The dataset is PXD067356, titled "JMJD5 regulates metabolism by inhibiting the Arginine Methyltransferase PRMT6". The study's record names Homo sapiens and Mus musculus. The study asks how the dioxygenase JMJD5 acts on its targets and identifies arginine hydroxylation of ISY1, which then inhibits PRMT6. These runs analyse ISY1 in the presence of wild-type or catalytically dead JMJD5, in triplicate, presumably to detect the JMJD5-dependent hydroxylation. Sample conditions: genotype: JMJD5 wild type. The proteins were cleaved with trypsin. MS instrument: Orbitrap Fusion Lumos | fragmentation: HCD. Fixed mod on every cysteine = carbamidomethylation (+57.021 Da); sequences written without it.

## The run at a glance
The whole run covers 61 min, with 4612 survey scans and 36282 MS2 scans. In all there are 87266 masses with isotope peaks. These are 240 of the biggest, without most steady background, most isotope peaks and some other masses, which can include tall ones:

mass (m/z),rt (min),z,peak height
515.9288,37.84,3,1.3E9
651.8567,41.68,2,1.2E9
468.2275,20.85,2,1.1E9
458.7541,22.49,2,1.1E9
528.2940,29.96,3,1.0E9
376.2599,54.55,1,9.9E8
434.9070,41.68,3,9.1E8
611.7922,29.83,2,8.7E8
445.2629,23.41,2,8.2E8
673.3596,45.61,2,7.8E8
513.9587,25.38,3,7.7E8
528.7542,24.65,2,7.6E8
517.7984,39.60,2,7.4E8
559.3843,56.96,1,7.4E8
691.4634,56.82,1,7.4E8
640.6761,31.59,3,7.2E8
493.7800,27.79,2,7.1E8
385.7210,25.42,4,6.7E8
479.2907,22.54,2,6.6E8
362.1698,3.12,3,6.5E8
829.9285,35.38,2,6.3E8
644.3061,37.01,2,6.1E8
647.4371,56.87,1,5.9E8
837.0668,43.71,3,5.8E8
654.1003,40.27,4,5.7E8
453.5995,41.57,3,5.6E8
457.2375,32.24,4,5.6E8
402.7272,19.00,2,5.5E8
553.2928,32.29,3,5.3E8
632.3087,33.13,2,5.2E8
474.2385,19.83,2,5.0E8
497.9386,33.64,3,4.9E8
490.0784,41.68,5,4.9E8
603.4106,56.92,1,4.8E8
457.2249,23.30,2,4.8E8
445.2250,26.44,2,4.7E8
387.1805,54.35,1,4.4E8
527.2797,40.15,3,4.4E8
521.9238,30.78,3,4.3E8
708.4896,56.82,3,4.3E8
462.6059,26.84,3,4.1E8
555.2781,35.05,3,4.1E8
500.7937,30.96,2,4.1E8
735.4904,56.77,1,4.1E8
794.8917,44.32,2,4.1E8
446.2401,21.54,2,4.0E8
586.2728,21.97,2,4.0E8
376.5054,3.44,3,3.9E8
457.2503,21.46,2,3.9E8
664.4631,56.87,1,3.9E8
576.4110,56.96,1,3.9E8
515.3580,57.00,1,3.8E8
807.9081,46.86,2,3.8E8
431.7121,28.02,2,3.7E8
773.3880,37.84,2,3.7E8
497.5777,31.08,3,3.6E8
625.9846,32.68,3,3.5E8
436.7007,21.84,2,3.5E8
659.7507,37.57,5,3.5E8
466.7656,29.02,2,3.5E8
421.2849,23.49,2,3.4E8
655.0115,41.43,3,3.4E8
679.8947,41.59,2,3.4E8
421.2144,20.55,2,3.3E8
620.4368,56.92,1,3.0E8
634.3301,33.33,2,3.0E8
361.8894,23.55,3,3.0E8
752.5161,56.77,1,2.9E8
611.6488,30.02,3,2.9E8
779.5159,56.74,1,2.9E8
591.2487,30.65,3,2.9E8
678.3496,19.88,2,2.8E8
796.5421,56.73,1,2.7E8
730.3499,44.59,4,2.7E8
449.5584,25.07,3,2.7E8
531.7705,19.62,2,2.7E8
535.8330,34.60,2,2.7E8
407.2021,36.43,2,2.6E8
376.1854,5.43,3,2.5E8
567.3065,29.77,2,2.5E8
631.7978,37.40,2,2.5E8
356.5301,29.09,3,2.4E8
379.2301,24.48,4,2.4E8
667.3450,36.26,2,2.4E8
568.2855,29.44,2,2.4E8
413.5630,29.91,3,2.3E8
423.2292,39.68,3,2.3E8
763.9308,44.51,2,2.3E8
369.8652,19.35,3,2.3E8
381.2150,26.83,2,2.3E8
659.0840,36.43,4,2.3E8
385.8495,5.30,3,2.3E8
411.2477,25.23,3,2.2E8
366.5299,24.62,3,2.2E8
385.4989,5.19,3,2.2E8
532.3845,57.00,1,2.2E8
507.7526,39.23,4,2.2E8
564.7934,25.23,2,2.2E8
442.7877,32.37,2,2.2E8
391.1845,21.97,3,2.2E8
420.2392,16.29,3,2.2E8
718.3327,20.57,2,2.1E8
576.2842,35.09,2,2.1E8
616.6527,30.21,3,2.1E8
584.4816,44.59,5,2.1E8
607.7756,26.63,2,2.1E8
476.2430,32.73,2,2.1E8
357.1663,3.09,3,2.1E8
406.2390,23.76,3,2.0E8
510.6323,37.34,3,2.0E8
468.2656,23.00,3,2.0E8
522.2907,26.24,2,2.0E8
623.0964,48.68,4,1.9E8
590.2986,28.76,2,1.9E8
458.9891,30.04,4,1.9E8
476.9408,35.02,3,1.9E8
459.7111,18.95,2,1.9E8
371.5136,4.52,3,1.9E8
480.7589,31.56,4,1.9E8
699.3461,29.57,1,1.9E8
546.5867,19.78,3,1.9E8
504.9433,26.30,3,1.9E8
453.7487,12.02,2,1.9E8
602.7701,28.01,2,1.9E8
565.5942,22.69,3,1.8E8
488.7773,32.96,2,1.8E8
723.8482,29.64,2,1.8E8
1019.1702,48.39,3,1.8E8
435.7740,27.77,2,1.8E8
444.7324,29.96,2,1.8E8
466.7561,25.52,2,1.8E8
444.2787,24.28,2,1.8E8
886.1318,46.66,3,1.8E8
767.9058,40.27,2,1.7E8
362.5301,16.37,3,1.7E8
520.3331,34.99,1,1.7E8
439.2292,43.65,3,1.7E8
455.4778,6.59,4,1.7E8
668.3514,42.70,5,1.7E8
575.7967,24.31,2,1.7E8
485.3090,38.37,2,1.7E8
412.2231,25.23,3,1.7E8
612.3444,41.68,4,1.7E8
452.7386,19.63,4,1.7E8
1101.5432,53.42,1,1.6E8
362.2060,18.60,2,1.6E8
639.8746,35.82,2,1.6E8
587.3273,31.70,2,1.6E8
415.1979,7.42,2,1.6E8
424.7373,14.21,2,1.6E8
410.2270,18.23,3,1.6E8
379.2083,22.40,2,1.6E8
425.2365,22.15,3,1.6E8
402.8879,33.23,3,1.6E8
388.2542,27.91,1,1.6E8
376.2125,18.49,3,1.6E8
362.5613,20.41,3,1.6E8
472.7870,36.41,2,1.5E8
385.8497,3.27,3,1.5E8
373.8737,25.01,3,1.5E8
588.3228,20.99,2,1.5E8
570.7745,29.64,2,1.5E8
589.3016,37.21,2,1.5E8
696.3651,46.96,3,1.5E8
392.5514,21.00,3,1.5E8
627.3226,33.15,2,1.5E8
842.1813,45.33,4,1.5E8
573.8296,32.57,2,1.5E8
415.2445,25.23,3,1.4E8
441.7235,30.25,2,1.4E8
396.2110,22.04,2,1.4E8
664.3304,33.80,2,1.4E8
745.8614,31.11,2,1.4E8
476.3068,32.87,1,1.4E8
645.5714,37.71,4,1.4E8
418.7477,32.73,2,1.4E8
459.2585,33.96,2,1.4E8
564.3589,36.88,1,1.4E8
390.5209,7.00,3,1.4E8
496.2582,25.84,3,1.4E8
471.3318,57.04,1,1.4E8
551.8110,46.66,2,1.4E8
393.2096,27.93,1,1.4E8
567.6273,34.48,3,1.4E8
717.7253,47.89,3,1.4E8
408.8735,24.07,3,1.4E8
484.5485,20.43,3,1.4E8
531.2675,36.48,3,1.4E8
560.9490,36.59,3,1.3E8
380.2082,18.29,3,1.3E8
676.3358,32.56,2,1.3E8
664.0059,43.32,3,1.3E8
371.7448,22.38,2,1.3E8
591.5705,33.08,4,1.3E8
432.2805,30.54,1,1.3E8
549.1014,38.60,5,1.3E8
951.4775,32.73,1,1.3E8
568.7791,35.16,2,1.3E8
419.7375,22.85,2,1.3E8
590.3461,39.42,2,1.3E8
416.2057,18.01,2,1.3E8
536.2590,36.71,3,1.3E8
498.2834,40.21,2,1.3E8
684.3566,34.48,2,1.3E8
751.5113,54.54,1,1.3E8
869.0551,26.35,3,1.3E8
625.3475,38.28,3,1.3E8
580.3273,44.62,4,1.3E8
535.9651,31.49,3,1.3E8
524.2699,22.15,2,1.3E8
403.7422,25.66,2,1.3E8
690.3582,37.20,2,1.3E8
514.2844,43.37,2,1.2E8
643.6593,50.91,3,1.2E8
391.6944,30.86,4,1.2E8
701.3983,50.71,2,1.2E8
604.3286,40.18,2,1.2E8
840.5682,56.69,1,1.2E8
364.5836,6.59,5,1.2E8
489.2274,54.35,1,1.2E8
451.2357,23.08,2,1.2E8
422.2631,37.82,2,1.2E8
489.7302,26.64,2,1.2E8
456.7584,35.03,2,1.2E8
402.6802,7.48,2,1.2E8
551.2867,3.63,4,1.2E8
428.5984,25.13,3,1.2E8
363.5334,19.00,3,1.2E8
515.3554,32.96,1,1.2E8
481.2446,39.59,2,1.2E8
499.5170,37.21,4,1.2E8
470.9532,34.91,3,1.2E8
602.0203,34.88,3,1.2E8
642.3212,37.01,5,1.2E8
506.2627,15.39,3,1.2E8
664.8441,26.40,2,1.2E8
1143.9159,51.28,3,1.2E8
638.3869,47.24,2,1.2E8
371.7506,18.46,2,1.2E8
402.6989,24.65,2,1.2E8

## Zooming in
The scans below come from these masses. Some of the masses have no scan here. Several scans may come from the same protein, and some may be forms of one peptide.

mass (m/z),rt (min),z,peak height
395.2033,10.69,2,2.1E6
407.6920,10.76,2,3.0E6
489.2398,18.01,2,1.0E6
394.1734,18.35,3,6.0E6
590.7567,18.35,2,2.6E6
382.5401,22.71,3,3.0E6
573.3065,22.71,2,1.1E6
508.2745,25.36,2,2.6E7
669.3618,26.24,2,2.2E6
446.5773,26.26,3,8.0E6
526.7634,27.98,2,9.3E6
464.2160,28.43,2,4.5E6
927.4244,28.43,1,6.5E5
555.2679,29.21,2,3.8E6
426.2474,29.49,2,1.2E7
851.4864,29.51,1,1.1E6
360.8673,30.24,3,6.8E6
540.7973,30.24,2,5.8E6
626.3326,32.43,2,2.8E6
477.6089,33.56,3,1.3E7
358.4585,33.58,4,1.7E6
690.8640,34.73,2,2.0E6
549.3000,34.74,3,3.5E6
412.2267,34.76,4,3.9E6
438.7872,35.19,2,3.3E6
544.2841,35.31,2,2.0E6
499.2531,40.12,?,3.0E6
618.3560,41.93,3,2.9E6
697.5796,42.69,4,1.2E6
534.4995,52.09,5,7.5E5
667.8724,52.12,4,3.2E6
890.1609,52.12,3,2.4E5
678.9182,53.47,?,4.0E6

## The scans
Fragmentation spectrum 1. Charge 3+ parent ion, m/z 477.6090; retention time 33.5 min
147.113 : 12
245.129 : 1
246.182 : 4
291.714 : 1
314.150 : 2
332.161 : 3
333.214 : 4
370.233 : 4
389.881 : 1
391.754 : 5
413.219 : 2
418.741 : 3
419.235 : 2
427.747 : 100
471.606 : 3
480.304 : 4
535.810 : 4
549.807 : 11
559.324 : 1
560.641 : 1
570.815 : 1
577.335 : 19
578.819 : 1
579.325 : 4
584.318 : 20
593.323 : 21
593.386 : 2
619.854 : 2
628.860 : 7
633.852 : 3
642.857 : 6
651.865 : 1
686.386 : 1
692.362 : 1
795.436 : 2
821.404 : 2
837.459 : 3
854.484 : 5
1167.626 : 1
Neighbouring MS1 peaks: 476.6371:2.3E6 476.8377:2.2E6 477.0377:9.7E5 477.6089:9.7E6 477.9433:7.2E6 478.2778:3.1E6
Sequence: RRIAIEDPFSVK (confident, 99%)
Identified fragments: 147.113 y_1, 246.182 y_2, 333.214 y_3, 577.335 y_5, 692.362 y_6, 821.404 y_7, 370.233 b_6^2+, 854.484 b_7, 427.747 b_7^2+, 549.807 b_9^2+, 593.323 b_10^2+, 642.857 b_11^2+, 559.324 y_5-H2O, 628.860 y_11-H2O^2+, 480.304 b_4-NH3, 593.386 b_5-NH3, 837.459 b_7-NH3, 418.741 b_7-H2O^2+, 419.235 b_7-NH3^2+, 1167.626 b_10-H2O, 584.318 b_10-H2O^2+, 633.852 b_11-H2O^2+, 471.606 p-H2O^3+, 245.129 int. PF, 314.150 int. PFS-H2O, 332.161 int. PFS

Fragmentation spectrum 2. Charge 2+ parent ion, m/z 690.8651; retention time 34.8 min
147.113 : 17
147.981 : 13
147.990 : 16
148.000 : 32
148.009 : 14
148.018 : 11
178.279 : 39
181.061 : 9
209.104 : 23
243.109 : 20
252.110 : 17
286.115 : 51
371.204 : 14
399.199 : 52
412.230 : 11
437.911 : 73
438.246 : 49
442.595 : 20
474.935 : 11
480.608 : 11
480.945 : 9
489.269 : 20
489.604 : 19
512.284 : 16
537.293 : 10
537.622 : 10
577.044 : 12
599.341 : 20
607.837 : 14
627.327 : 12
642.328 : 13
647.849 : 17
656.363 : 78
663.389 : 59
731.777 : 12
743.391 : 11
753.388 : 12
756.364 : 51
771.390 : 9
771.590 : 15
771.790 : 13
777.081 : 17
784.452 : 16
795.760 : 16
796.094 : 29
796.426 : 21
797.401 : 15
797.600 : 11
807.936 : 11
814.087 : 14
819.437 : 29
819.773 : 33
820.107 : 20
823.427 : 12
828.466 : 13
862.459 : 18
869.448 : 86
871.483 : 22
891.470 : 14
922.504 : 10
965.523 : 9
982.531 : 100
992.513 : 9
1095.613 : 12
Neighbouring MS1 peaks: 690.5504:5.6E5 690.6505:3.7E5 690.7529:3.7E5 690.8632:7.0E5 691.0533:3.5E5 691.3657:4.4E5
Sequence: [Carbamyl]-AGNILLNTEGHAK (likely, 80%)
Identified fragments: 147.113 y_1, 412.230 y_4, 756.364 y_7, 869.448 y_8, 982.531 y_9, 1095.613 y_10, 286.115 b_3, 399.199 b_4, 512.284 b_5, 823.427 b_8-NH3, 371.204 a_4

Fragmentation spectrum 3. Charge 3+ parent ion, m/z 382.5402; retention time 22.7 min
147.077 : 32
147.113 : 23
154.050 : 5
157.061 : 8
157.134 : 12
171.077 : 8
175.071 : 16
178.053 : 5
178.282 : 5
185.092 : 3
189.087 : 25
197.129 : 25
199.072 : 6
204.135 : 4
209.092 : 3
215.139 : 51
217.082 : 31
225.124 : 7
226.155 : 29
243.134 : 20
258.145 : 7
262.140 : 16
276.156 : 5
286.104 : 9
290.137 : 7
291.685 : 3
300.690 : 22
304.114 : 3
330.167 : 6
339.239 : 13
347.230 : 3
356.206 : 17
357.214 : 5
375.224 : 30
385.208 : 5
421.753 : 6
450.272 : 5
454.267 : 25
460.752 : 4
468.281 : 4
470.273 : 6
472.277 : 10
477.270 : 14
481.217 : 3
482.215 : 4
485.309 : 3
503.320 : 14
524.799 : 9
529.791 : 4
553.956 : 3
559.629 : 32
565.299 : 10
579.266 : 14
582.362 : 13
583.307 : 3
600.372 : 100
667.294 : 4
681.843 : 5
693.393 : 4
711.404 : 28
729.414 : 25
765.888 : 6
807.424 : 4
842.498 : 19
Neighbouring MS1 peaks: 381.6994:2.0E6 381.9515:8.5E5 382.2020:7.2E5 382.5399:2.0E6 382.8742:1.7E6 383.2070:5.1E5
Sequence: SSEIEPKLDK (confident, 99%)
Identified fragments: 147.113 y_1, 262.140 y_2, 375.224 y_3, 503.320 y_4, 600.372 y_5, 300.690 y_5^2+, 729.414 y_6, 842.498 y_7, 421.753 y_7^2+, 529.791 y_9^2+, 175.071 b_2, 304.114 b_3, 357.214 y_3-H2O, 485.309 y_4-H2O, 582.362 y_5-H2O, 291.685 y_5-H2O^2+, 711.404 y_6-H2O, 356.206 y_6-H2O^2+, 477.270 y_8-H2O^2+, 157.061 b_2-H2O, 286.104 b_3-H2O, 147.077 a_2, 189.087 int. SE-CO, 199.072 int. SE-H2O, 215.139 int. EI-CO, 217.082 int. SE, 225.124 int. EI-H2O, 226.155 int. PK, 243.134 int. EI, 330.167 int. SEI, 339.239 int. PKL, 454.267 int. PKLD, 468.281 int. IEPK

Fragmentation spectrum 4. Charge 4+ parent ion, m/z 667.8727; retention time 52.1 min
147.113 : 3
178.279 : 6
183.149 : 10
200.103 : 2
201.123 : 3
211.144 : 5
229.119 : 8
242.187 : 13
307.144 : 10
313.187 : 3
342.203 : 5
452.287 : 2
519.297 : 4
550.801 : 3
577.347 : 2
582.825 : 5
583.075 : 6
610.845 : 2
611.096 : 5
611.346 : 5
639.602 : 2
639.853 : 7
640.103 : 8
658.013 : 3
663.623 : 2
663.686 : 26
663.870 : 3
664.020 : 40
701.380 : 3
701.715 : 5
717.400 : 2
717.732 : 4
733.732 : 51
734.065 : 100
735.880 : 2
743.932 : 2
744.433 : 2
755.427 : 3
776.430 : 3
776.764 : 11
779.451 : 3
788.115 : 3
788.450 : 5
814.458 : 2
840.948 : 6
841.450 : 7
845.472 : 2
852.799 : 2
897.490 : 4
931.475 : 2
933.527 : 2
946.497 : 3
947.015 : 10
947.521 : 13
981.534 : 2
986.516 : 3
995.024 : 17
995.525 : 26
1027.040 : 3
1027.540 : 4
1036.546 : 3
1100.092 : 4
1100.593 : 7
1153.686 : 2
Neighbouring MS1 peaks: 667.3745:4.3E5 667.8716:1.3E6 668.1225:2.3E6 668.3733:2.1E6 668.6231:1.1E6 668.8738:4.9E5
Sequence: IDLKPLPPMTNRFREILDLVCK (probable, 90%)
Identified fragments: 147.113 y_1, 307.144 y_2, 519.297 y_4, 946.497 y_15^2+, 995.024 y_16^2+, 663.686 y_16^3+, 701.380 y_17^3+, 1100.092 y_18^2+, 733.732 y_18^3+, 776.430 y_19^3+, 639.602 y_21^4+, 229.119 b_2, 342.203 b_3, 610.845 b_11^2+, 717.400 b_18^3+, 788.115 b_20^3+, 986.516 y_16-NH3^2+, 452.287 b_4-H2O, 201.123 a_2, 663.623 p-NH3^4+, 663.870 p-NH3^4+ isotope, 664.020 y_16^3+ isotope, 701.715 y_17^3+ isotope, 717.732 b_18^3+ isotope, 734.065 y_18^3+ isotope, 788.450 b_20^3+ isotope, 995.525 y_16^2+ isotope, 1100.593 y_18^2+ isotope

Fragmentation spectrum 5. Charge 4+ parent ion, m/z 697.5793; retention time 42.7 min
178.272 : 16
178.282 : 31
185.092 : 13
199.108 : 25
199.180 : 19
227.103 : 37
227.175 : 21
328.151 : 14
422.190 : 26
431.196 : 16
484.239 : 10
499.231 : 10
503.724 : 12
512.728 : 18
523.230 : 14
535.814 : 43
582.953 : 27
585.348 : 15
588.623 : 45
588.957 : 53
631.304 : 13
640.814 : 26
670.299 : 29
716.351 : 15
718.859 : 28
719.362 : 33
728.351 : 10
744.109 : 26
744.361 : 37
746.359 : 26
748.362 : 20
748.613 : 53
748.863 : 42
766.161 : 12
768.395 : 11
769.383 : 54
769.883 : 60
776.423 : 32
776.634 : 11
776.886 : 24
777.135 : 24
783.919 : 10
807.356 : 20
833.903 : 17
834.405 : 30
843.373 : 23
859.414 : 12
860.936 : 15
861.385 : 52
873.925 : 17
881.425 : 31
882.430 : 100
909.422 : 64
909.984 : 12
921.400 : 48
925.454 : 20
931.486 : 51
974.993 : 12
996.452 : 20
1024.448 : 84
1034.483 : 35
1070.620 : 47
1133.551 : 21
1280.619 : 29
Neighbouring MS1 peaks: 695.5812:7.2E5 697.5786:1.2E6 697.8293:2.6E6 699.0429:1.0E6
Sequence: DPGFRNSSYPETGVFVINHFTCRS (confident, 99%)
Identified fragments: 523.230 y_4, 670.299 y_5, 807.356 y_6, 921.400 y_7, 1034.483 y_8, 1133.551 y_9, 1280.619 y_10, 640.814 y_10^2+, 718.859 y_12^2+, 769.383 y_13^2+, 833.903 y_14^2+, 882.430 y_15^2+, 588.623 y_15^3+, 861.385 b_8, 431.196 b_8^2+, 1024.448 b_9, 512.728 b_9^2+, 873.925 y_15-NH3^2+, 843.373 b_8-H2O, 422.190 b_8-H2O^2+, 503.724 b_9-H2O^2+, 185.092 a_2, 996.452 a_9, 199.108 int. PE-CO, 227.103 int. PE, 328.151 int. PET, 484.239 int. PETGV, 588.957 y_15^3+ isotope, 719.362 y_12^2+ isotope, 769.883 y_13^2+ isotope, 834.405 y_14^2+ isotope

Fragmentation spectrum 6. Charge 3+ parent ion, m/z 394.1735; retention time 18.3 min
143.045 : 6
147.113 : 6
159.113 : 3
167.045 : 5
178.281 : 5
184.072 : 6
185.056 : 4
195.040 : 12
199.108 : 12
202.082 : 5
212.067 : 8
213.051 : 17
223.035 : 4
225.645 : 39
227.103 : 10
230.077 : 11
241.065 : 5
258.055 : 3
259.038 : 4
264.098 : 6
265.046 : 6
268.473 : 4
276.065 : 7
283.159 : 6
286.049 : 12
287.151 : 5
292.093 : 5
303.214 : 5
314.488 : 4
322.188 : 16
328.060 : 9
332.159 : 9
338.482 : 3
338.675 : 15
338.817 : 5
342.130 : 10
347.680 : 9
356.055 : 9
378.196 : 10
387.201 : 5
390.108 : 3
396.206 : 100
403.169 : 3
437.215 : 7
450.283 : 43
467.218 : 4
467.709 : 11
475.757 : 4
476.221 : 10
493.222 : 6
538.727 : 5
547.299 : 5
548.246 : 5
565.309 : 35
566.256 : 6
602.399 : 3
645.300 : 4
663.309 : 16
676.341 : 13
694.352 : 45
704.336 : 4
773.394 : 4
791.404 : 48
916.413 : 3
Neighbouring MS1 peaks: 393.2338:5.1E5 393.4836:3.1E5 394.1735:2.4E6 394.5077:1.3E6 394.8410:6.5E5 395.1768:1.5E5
Sequence: NDCPEDFRK (confident, 99%)
Identified fragments: 147.113 y_1, 303.214 y_2, 450.283 y_3, 225.645 y_3^2+, 565.309 y_4, 283.159 y_4^2+, 694.352 y_5, 347.680 y_5^2+, 791.404 y_6, 396.206 y_6^2+, 476.221 y_7^2+, 230.077 b_2, 390.108 b_3, 547.299 y_4-H2O, 676.341 y_5-H2O, 338.675 y_5-H2O^2+, 773.394 y_6-H2O, 387.201 y_6-H2O^2+, 467.218 y_7-H2O^2+, 467.709 y_7-NH3^2+, 212.067 b_2-H2O, 213.051 b_2-NH3, 202.082 a_2, 199.108 int. PE-CO, 227.103 int. PE, 276.065 int. DC, 342.130 int. PED, 548.246 int. EDFR, 645.300 int. PEDFR

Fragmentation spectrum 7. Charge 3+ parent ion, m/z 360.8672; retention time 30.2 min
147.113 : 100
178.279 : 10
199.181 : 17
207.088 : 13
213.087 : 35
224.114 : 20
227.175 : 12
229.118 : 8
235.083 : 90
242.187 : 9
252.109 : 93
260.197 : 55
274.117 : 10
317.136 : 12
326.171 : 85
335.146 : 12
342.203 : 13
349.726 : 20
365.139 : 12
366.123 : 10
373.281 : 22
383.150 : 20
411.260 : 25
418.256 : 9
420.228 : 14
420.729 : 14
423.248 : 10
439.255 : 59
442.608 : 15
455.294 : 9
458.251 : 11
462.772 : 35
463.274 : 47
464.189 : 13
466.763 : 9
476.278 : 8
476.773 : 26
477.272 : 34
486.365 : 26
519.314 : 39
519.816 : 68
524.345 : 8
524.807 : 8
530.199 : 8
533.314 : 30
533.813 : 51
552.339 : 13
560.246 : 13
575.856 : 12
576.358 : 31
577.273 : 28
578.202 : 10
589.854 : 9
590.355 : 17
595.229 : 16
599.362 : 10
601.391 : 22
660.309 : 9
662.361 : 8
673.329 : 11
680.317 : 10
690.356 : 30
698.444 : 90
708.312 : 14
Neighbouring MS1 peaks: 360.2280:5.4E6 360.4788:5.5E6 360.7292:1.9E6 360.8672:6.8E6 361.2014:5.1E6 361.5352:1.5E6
Sequence: MNHPDLLIK (confident, 99%)
Identified fragments: 147.113 y_1, 260.197 y_2, 373.281 y_3, 486.365 y_4, 601.391 y_5, 698.444 y_6, 349.726 y_6^2+, 418.256 y_7^2+, 383.150 b_3, 595.229 b_5, 708.312 b_6, 242.187 y_2-H2O, 466.763 y_8-NH3^2+, 365.139 b_3-H2O, 366.123 b_3-NH3, 578.202 b_5-NH3, 680.317 a_6, 326.171 int. PDL, 342.203 int. DLL, 439.255 int. PDLL, 464.189 int. NHPD, 552.339 int. PDLLI

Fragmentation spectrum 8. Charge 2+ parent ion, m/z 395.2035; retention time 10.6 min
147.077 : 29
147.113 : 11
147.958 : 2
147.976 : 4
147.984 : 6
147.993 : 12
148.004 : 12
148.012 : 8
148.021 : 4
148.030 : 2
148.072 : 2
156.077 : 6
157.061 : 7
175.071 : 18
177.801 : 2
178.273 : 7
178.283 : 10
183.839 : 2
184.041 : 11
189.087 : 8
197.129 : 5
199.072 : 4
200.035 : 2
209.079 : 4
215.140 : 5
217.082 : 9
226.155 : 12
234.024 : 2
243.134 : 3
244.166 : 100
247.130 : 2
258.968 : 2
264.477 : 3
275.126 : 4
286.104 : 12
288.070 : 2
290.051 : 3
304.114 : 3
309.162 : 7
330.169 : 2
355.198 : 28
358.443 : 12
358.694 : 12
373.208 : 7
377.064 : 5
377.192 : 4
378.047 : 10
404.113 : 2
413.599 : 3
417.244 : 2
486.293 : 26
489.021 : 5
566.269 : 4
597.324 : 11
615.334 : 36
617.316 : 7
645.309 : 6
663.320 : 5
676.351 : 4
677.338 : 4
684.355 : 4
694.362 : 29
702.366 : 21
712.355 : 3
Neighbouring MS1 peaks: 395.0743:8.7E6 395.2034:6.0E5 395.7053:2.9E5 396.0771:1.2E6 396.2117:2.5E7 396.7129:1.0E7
Against scan 3, the neutral mass is about 356.21 Da lighter. The peaks in common include scan 3's b_2, b_3 and y_1. Shifted by that mass: scan 3's y_5 to 244.166 (y_2 here), y_6 to 373.208 (y_3 here), y_7 to 486.293 (y_4 here).
Sequence: SSEIEPK (confident, 99%)
Identified fragments: 147.113 y_1, 244.166 y_2, 373.208 y_3, 486.293 y_4, 615.334 y_5, 702.366 y_6, 175.071 b_2, 304.114 b_3, 226.155 y_2-H2O, 355.198 y_3-H2O, 597.324 y_5-H2O, 684.355 y_6-H2O, 157.061 b_2-H2O, 286.104 b_3-H2O, 147.077 a_2, 189.087 int. SE-CO, 199.072 int. SE-H2O, 215.140 int. EI-CO, 217.082 int. SE, 243.134 int. EI, 330.169 int. SEI

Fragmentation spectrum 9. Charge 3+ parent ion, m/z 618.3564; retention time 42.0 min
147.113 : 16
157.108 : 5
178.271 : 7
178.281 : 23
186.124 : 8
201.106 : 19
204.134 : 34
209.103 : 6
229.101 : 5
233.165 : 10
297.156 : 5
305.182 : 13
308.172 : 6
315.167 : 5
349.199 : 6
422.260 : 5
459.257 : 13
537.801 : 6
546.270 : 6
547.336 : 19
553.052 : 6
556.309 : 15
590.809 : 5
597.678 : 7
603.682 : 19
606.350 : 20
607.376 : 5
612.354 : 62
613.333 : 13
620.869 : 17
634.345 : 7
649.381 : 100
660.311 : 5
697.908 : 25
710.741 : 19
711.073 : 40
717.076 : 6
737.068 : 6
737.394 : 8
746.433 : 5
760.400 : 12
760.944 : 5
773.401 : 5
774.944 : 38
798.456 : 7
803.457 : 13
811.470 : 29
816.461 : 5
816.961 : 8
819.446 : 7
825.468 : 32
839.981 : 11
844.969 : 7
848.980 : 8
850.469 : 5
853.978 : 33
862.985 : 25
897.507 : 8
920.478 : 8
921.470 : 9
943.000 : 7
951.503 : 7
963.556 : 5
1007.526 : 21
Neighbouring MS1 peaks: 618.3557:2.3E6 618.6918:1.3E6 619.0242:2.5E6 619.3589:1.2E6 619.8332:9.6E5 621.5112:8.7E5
Sequence: RTPWRGILLFGPPGTGK (confident, 99%)
Identified fragments: 147.113 y_1, 204.134 y_2, 305.182 y_3, 459.257 y_5, 556.309 y_6, 613.333 y_7, 760.400 y_8, 798.456 y_15^2+, 848.980 y_16^2+, 349.199 b_5^2+, 547.336 b_9^2+, 620.869 b_10^2+, 649.381 b_11^2+, 697.908 b_12^2+, 746.433 b_13^2+, 774.944 b_14^2+, 825.468 b_15^2+, 853.978 b_16^2+, 186.124 y_2-H2O, 839.981 y_16-H2O^2+, 850.469 b_7-NH3, 963.556 b_8-NH3, 816.461 b_15-H2O^2+, 816.961 b_15-NH3^2+, 844.969 b_16-H2O^2+, 612.354 p-H2O^3+

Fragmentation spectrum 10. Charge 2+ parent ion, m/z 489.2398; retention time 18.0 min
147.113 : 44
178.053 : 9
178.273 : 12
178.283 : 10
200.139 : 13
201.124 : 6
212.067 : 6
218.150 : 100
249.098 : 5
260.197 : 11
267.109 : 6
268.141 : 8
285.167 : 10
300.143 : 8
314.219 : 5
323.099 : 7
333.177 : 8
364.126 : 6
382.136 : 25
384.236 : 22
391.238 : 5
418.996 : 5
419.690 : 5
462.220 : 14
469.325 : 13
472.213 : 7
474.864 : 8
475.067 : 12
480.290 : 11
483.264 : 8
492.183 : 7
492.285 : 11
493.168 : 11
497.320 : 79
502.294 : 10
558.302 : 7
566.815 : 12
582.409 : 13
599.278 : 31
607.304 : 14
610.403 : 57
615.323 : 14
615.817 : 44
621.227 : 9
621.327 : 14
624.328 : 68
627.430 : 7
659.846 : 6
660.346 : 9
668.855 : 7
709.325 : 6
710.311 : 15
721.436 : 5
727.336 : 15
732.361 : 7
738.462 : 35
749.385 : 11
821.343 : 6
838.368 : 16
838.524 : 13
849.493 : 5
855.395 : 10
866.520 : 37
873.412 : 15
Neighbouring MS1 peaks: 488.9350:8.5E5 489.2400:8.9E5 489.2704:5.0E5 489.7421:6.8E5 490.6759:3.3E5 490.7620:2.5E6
Sequence: NNQETMIK (probable, 90%)
Identified fragments: 147.113 y_1, 260.197 y_2, 391.238 y_3, 492.285 y_4, 621.327 y_5, 749.385 y_6, 732.361 y_6-NH3, 212.067 b_2-NH3

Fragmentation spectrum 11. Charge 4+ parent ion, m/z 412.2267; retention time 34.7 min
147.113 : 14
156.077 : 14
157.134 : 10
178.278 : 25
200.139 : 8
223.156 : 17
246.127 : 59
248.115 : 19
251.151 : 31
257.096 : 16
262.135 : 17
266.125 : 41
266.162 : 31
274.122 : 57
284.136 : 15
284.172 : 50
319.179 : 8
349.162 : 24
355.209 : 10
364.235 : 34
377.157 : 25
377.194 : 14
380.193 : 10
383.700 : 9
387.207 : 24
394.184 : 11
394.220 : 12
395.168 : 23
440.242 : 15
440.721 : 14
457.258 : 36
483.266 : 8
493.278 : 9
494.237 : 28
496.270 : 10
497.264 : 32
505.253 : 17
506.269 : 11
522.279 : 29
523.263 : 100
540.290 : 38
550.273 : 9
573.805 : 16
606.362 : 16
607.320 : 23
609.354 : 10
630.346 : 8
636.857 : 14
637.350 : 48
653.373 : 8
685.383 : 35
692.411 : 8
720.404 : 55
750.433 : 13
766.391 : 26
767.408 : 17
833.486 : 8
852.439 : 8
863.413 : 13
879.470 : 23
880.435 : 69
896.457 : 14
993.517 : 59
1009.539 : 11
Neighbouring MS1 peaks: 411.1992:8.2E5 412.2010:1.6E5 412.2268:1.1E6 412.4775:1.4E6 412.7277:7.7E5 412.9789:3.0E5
Sequence: LCLIHIENIQGAHK (confident, 99%)
Identified fragments: 147.113 y_1, 284.172 y_2, 355.209 y_3, 540.290 y_5, 653.373 y_6, 896.457 y_8, 1009.539 y_9, 573.805 y_10^2+, 630.346 y_11^2+, 274.122 b_2, 387.207 b_3, 637.350 b_5, 319.179 b_5^2+, 750.433 b_6, 879.470 b_7, 440.242 b_7^2+, 993.517 b_8, 497.264 b_8^2+, 266.162 y_2-H2O, 394.220 y_4-H2O, 523.263 y_5-NH3, 262.135 y_5-NH3^2+, 496.270 y_9-H2O^2+, 246.127 a_2, 609.354 a_5, 223.156 int. IH-CO, 251.151 int. IH, 266.125 int. GAH, 364.235 int. LIH, 380.193 int. HIE, 394.184 int. QGAH, 493.278 int. IHIE, 494.237 int. HIEN

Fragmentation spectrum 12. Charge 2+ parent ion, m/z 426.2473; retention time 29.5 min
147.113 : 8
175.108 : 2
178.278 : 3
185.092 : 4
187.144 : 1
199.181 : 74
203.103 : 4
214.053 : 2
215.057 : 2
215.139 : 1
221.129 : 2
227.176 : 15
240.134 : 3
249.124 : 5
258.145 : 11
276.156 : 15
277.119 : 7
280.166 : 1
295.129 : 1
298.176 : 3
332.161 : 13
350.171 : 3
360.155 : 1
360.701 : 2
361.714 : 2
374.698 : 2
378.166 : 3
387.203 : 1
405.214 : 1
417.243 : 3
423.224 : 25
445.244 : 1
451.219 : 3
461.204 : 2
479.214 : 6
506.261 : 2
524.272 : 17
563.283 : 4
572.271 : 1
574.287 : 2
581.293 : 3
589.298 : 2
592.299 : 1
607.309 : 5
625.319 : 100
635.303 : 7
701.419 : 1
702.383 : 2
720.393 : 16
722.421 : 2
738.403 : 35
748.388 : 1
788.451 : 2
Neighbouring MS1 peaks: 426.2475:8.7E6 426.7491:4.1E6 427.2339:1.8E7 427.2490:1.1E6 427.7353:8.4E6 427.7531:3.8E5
Sequence: LLTTFEK (confident, 99%)
Identified fragments: 147.113 y_1, 276.156 y_2, 423.224 y_3, 524.272 y_4, 625.319 y_5, 738.403 y_6, 227.176 b_2, 258.145 y_2-H2O, 405.214 y_3-H2O, 506.261 y_4-H2O, 607.309 y_5-H2O, 720.393 y_6-H2O, 360.701 y_6-H2O^2+, 199.181 a_2, 417.243 p-H2O^2+, 175.108 int. TT-CO, 185.092 int. TT-H2O, 187.144 int. LT-CO, 203.103 int. TT, 215.139 int. LT, 221.129 int. TF-CO, 249.124 int. TF, 277.119 int. FE, 332.161 int. TTF-H2O, 350.171 int. TTF, 360.155 int. TFE-H2O, 378.166 int. TFE, 479.214 int. TTFE

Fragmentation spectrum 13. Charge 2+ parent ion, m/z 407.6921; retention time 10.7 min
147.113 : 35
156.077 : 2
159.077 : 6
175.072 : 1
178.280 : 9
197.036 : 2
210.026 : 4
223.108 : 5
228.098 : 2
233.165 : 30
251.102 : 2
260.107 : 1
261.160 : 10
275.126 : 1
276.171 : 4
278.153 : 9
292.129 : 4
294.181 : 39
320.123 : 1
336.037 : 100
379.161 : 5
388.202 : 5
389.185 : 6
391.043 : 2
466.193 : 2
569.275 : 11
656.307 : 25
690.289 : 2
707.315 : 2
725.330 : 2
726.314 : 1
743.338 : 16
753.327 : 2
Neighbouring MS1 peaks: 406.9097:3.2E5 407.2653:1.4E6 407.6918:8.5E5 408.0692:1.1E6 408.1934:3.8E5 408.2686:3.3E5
Sequence: ASSYQMK (confident, 99%)
Identified fragments: 147.113 y_1, 278.153 y_2, 569.275 y_4, 656.307 y_5, 743.338 y_6, 159.077 b_2, 388.202 y_3-H2O, 389.185 y_3-NH3, 725.330 y_6-H2O, 726.314 y_6-NH3, 228.098 b_3-H2O, 379.161 int. SYQ, 466.193 int. SSYQ

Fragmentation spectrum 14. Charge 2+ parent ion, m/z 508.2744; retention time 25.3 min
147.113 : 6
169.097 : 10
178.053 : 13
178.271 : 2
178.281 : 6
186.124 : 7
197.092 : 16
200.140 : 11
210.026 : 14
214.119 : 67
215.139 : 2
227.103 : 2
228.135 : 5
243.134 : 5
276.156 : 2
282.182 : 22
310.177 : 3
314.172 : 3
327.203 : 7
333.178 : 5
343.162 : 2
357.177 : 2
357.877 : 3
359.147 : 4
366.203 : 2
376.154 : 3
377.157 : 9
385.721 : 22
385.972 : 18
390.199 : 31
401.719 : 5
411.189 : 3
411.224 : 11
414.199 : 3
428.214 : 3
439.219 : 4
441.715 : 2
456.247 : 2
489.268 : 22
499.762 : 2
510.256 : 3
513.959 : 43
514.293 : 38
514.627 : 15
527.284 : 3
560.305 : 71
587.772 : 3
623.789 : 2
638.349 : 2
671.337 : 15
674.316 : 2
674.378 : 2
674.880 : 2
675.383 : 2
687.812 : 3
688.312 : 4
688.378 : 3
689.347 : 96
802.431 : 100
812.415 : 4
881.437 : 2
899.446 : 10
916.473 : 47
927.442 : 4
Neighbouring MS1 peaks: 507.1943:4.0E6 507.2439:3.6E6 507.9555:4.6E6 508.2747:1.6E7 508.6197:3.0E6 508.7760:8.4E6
Sequence: VNIEAVGGEK (confident, 99%)
Identified fragments: 147.113 y_1, 276.156 y_2, 333.178 y_3, 390.199 y_4, 489.268 y_5, 560.305 y_6, 689.347 y_7, 802.431 y_8, 401.719 y_8^2+, 916.473 y_9, 214.119 b_2, 327.203 b_3, 456.247 b_4, 527.284 b_5, 671.337 y_7-H2O, 899.446 y_9-NH3, 197.092 b_2-NH3, 310.177 b_3-NH3, 439.219 b_4-NH3, 510.256 b_5-NH3, 186.124 a_2, 499.762 p-NH3^2+, 200.140 int. NI-CO, 215.139 int. IE-CO, 228.135 int. NI, 243.134 int. IE, 314.172 int. IEA, 343.162 int. VGGE, 357.177 int. NIE, 428.214 int. NIEA

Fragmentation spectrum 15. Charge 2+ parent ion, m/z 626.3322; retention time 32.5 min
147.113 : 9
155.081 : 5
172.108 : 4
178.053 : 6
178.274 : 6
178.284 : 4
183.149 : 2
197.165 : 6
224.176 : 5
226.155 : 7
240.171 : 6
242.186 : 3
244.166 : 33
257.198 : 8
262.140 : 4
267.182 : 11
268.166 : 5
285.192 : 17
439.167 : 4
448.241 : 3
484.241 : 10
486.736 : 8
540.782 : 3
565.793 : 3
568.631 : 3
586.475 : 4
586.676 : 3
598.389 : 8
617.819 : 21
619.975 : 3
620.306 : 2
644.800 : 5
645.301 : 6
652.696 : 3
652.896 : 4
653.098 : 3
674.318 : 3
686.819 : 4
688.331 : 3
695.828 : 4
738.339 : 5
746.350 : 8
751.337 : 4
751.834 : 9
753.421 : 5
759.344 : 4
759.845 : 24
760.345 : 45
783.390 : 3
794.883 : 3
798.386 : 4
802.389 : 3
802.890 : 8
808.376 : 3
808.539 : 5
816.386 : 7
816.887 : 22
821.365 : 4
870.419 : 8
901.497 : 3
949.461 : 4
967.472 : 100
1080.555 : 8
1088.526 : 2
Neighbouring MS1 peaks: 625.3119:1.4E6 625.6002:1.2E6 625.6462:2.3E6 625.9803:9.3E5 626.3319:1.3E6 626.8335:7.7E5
Sequence: [Carbamyl]-KIPSSFTSVDK (probable, 90%)
Identified fragments: 147.113 y_1, 262.140 y_2, 448.241 y_4, 783.390 y_7, 870.419 y_8, 967.472 y_9, 484.241 y_9^2+, 1080.555 y_10, 540.782 y_10^2+, 172.108 b_1, 285.192 b_2, 949.461 y_9-H2O, 267.182 b_2-H2O, 268.166 b_2-NH3, 1088.526 b_10-NH3, 257.198 a_2, 617.819 p-NH3^2+

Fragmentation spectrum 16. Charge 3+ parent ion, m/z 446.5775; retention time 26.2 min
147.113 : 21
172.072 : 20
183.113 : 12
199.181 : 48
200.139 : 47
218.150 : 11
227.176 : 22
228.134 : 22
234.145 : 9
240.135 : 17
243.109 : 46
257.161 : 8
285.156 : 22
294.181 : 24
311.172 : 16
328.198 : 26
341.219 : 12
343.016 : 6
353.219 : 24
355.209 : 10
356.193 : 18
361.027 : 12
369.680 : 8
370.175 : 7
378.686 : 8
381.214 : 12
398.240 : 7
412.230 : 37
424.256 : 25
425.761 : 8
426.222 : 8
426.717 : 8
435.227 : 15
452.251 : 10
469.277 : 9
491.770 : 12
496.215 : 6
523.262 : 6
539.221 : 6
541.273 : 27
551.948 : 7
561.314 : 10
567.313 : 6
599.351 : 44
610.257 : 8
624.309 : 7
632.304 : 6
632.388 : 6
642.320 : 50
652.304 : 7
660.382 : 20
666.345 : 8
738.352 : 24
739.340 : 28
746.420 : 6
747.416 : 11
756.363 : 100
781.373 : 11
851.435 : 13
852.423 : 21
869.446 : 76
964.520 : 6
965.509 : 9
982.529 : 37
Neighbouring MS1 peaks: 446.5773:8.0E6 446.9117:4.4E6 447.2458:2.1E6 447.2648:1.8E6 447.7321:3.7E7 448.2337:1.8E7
Sequence: AGNILLNTEGHAK (confident, 99%)
Identified fragments: 147.113 y_1, 218.150 y_2, 355.209 y_3, 412.230 y_4, 541.273 y_5, 642.320 y_6, 756.363 y_7, 378.686 y_7^2+, 869.446 y_8, 435.227 y_8^2+, 982.529 y_9, 491.770 y_9^2+, 243.109 b_3, 356.193 b_4, 469.277 b_5, 200.139 y_2-H2O, 523.262 y_5-H2O, 624.309 y_6-H2O, 738.352 y_7-H2O, 739.340 y_7-NH3, 369.680 y_7-H2O^2+, 370.175 y_7-NH3^2+, 851.435 y_8-H2O, 852.423 y_8-NH3, 426.222 y_8-H2O^2+, 426.717 y_8-NH3^2+, 964.520 y_9-H2O, 452.251 b_5-NH3, 965.509 b_10-H2O, 328.198 a_4, 172.072 int. GN, 199.181 int. IL-CO, 227.176 int. IL, 228.134 int. NI, 285.156 int. GNI, 341.219 int. NIL, 398.240 int. GNIL

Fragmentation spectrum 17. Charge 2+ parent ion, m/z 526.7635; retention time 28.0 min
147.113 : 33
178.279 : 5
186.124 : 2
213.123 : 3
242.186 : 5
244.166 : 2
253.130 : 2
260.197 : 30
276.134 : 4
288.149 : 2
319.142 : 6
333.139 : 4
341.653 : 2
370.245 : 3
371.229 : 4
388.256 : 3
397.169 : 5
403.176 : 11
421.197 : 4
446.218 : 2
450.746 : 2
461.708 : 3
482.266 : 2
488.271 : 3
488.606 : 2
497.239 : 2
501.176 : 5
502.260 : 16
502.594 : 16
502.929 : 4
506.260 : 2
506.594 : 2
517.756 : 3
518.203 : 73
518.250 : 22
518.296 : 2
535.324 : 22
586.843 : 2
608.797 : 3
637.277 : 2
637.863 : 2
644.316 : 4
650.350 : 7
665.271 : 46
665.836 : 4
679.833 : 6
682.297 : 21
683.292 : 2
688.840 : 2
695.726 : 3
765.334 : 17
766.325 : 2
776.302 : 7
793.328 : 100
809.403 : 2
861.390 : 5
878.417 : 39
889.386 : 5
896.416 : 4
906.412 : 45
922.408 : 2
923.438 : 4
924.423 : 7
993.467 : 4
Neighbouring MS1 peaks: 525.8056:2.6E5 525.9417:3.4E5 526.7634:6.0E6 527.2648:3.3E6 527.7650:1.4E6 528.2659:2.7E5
Sequence: RMDDFQLK (confident, 99%)
Identified fragments: 147.113 y_1, 260.197 y_2, 388.256 y_3, 535.324 y_4, 650.350 y_5, 896.416 y_7, 288.149 b_2, 403.176 b_3, 518.203 b_4, 665.271 b_5, 333.139 b_5^2+, 793.328 b_6, 397.169 b_6^2+, 906.412 b_7, 242.186 y_2-H2O, 370.245 y_3-H2O, 371.229 y_3-NH3, 518.296 y_4-NH3, 501.176 b_4-NH3, 776.302 b_6-NH3, 889.386 b_7-NH3, 637.277 a_5, 765.334 a_6, 878.417 a_7, 517.756 p-H2O^2+, 518.250 p-NH3^2+, 276.134 int. FQ

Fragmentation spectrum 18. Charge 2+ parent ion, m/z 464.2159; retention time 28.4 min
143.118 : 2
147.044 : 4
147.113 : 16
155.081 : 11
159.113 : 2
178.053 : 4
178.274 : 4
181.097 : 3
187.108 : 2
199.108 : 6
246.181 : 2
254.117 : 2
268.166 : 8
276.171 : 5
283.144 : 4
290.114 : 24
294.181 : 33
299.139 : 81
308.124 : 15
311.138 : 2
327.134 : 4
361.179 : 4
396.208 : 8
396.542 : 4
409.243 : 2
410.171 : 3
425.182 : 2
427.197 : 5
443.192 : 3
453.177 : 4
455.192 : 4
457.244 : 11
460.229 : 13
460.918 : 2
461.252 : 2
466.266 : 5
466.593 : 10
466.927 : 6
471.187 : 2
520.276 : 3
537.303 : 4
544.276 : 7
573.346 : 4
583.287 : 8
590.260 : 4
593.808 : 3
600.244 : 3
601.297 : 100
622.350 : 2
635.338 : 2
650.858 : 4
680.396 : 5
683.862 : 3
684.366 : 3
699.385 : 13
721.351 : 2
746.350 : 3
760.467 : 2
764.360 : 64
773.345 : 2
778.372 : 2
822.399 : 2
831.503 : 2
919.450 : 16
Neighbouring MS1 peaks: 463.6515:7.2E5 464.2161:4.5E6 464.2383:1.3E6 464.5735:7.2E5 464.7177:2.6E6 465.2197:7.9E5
Sequence: YYGSYFK (confident, 99%)
Identified fragments: 147.113 y_1, 294.181 y_2, 457.244 y_3, 544.276 y_4, 601.297 y_5, 764.360 y_6, 327.134 b_2, 471.187 b_4, 276.171 y_2-H2O, 583.287 y_5-H2O, 746.350 y_6-H2O, 453.177 b_4-H2O, 299.139 a_2, 443.192 a_4, 283.144 int. YF-CO, 290.114 int. YGS-H2O, 308.124 int. YGS, 311.138 int. YF, 455.192 int. GSYF

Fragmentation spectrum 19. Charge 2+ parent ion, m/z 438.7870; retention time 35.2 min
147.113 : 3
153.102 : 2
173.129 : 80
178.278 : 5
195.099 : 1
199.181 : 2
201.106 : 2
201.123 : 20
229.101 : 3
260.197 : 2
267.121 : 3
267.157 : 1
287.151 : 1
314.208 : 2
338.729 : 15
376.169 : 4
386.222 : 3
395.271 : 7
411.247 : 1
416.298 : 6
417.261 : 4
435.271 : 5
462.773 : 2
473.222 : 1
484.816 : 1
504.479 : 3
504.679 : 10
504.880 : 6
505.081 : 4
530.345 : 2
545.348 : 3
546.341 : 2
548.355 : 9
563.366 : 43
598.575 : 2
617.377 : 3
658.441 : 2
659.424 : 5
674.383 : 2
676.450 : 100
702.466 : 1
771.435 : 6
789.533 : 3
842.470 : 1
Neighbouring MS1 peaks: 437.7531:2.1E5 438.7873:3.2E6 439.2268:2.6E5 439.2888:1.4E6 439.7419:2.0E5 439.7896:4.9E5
Sequence: SLLFRLK (confident, 99%)
Identified fragments: 147.113 y_1, 260.197 y_2, 416.298 y_3, 563.366 y_4, 676.450 y_5, 338.729 y_5^2+, 789.533 y_6, 395.271 y_6^2+, 201.123 b_2, 314.208 b_3, 617.377 b_5, 546.341 y_4-NH3, 659.424 y_5-NH3, 173.129 a_2, 417.261 int. LFR, 530.345 int. LLFR

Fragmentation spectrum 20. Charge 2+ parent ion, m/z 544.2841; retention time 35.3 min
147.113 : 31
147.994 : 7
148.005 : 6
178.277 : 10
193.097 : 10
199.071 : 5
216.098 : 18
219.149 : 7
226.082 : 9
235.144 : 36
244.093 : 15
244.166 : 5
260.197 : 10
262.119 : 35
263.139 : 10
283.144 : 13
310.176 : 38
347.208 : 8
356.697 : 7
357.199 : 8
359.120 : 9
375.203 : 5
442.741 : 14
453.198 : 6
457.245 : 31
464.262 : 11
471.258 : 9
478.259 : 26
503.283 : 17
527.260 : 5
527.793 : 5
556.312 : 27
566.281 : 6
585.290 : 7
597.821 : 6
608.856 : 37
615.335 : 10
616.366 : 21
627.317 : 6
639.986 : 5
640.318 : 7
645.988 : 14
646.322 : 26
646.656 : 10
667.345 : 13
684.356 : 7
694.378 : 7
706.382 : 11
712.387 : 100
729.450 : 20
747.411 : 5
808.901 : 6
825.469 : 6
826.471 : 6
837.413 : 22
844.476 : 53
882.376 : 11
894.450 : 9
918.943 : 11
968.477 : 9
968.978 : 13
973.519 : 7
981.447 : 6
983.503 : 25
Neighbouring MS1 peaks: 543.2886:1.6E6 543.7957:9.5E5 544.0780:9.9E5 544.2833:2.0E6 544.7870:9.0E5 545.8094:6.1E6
Sequence: NEDLLNEIK (confident, 99%)
Identified fragments: 147.113 y_1, 260.197 y_2, 503.283 y_4, 616.366 y_5, 729.450 y_6, 844.476 y_7, 973.519 y_8, 244.093 b_2, 359.120 b_3, 585.290 b_5, 826.471 y_7-H2O, 478.259 y_8-H2O^2+, 226.082 b_2-H2O, 216.098 a_2

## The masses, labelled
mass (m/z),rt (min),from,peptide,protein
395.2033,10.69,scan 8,SSEIEPK,TUT4
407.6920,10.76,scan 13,ASSYQMK,TUT4
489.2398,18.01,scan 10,NNQETMIK,RIF1
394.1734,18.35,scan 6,NDCPEDFRK,TUT4
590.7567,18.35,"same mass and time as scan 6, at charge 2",NDCPEDFRK,TUT4
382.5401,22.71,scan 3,SSEIEPKLDK,TUT4
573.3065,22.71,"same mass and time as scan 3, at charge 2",SSEIEPKLDK,TUT4
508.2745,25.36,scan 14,VNIEAVGGEK,TUT4
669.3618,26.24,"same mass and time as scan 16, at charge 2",AGNILLNTEGHAK,STK3 (or a close relative)
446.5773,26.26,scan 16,AGNILLNTEGHAK,STK3 (or a close relative)
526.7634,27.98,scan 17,RMDDFQLK,TUT4
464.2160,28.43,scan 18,YYGSYFK,STK3 (or a close relative)
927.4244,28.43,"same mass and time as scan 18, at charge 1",YYGSYFK,STK3 (or a close relative)
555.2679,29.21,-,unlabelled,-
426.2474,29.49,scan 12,LLTTFEK,TUT4
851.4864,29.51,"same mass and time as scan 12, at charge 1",LLTTFEK,TUT4
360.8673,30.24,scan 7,MNHPDLLIK,TUT4
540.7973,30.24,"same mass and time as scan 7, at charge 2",MNHPDLLIK,TUT4
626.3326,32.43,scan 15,[Carbamyl]-KIPSSFTSVDK,TUT4
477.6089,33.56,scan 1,RRIAIEDPFSVK,TUT4
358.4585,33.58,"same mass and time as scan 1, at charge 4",RRIAIEDPFSVK,TUT4
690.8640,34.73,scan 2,[Carbamyl]-AGNILLNTEGHAK (uncertain),"STK3 (or a close relative), if the peptide is right"
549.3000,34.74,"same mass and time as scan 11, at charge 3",LCLIHIENIQGAHK,TUT4
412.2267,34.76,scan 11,LCLIHIENIQGAHK,TUT4
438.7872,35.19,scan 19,SLLFRLK,TUT4 (or a close relative)
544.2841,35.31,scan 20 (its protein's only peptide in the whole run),NEDLLNEIK,CCSER2 (rests on one peptide)
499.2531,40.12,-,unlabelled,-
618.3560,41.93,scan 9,RTPWRGILLFGPPGTGK,VPS4A (or a close relative)
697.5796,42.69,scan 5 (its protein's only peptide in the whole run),DPGFRNSSYPETGVFVINHFTCRS,CDK17 (rests on one peptide)
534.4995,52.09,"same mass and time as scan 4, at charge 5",IDLKPLPPMTNRFREILDLVCK,TUT4
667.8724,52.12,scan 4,IDLKPLPPMTNRFREILDLVCK,TUT4
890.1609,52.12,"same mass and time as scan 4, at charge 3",IDLKPLPPMTNRFREILDLVCK,TUT4
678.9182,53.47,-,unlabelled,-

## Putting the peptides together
- Scans 1, 3, 4, 6, 7, 8, 11, 12, 13, 14, 15, 17 and 19: 13 peptides of Terminal uridylyltransferase 4 (TUT4, Q5TAX3). These scans cover residues 143-149, 183-203, 308-321, 423-431, 553-560, 669-680, 805-814, 926-956, 1214-1220 and 1313-1319 of its 1644 residues. 1 of the peptides could also come from a close relative.
- Scans 16 and 18: 2 peptides of Serine/threonine-protein kinase 3 (STK3, Q13188). These scans cover residues 85-91 and 149-161 of its 491 residues. Each could also come from a close relative. Scan 2 may belong here too.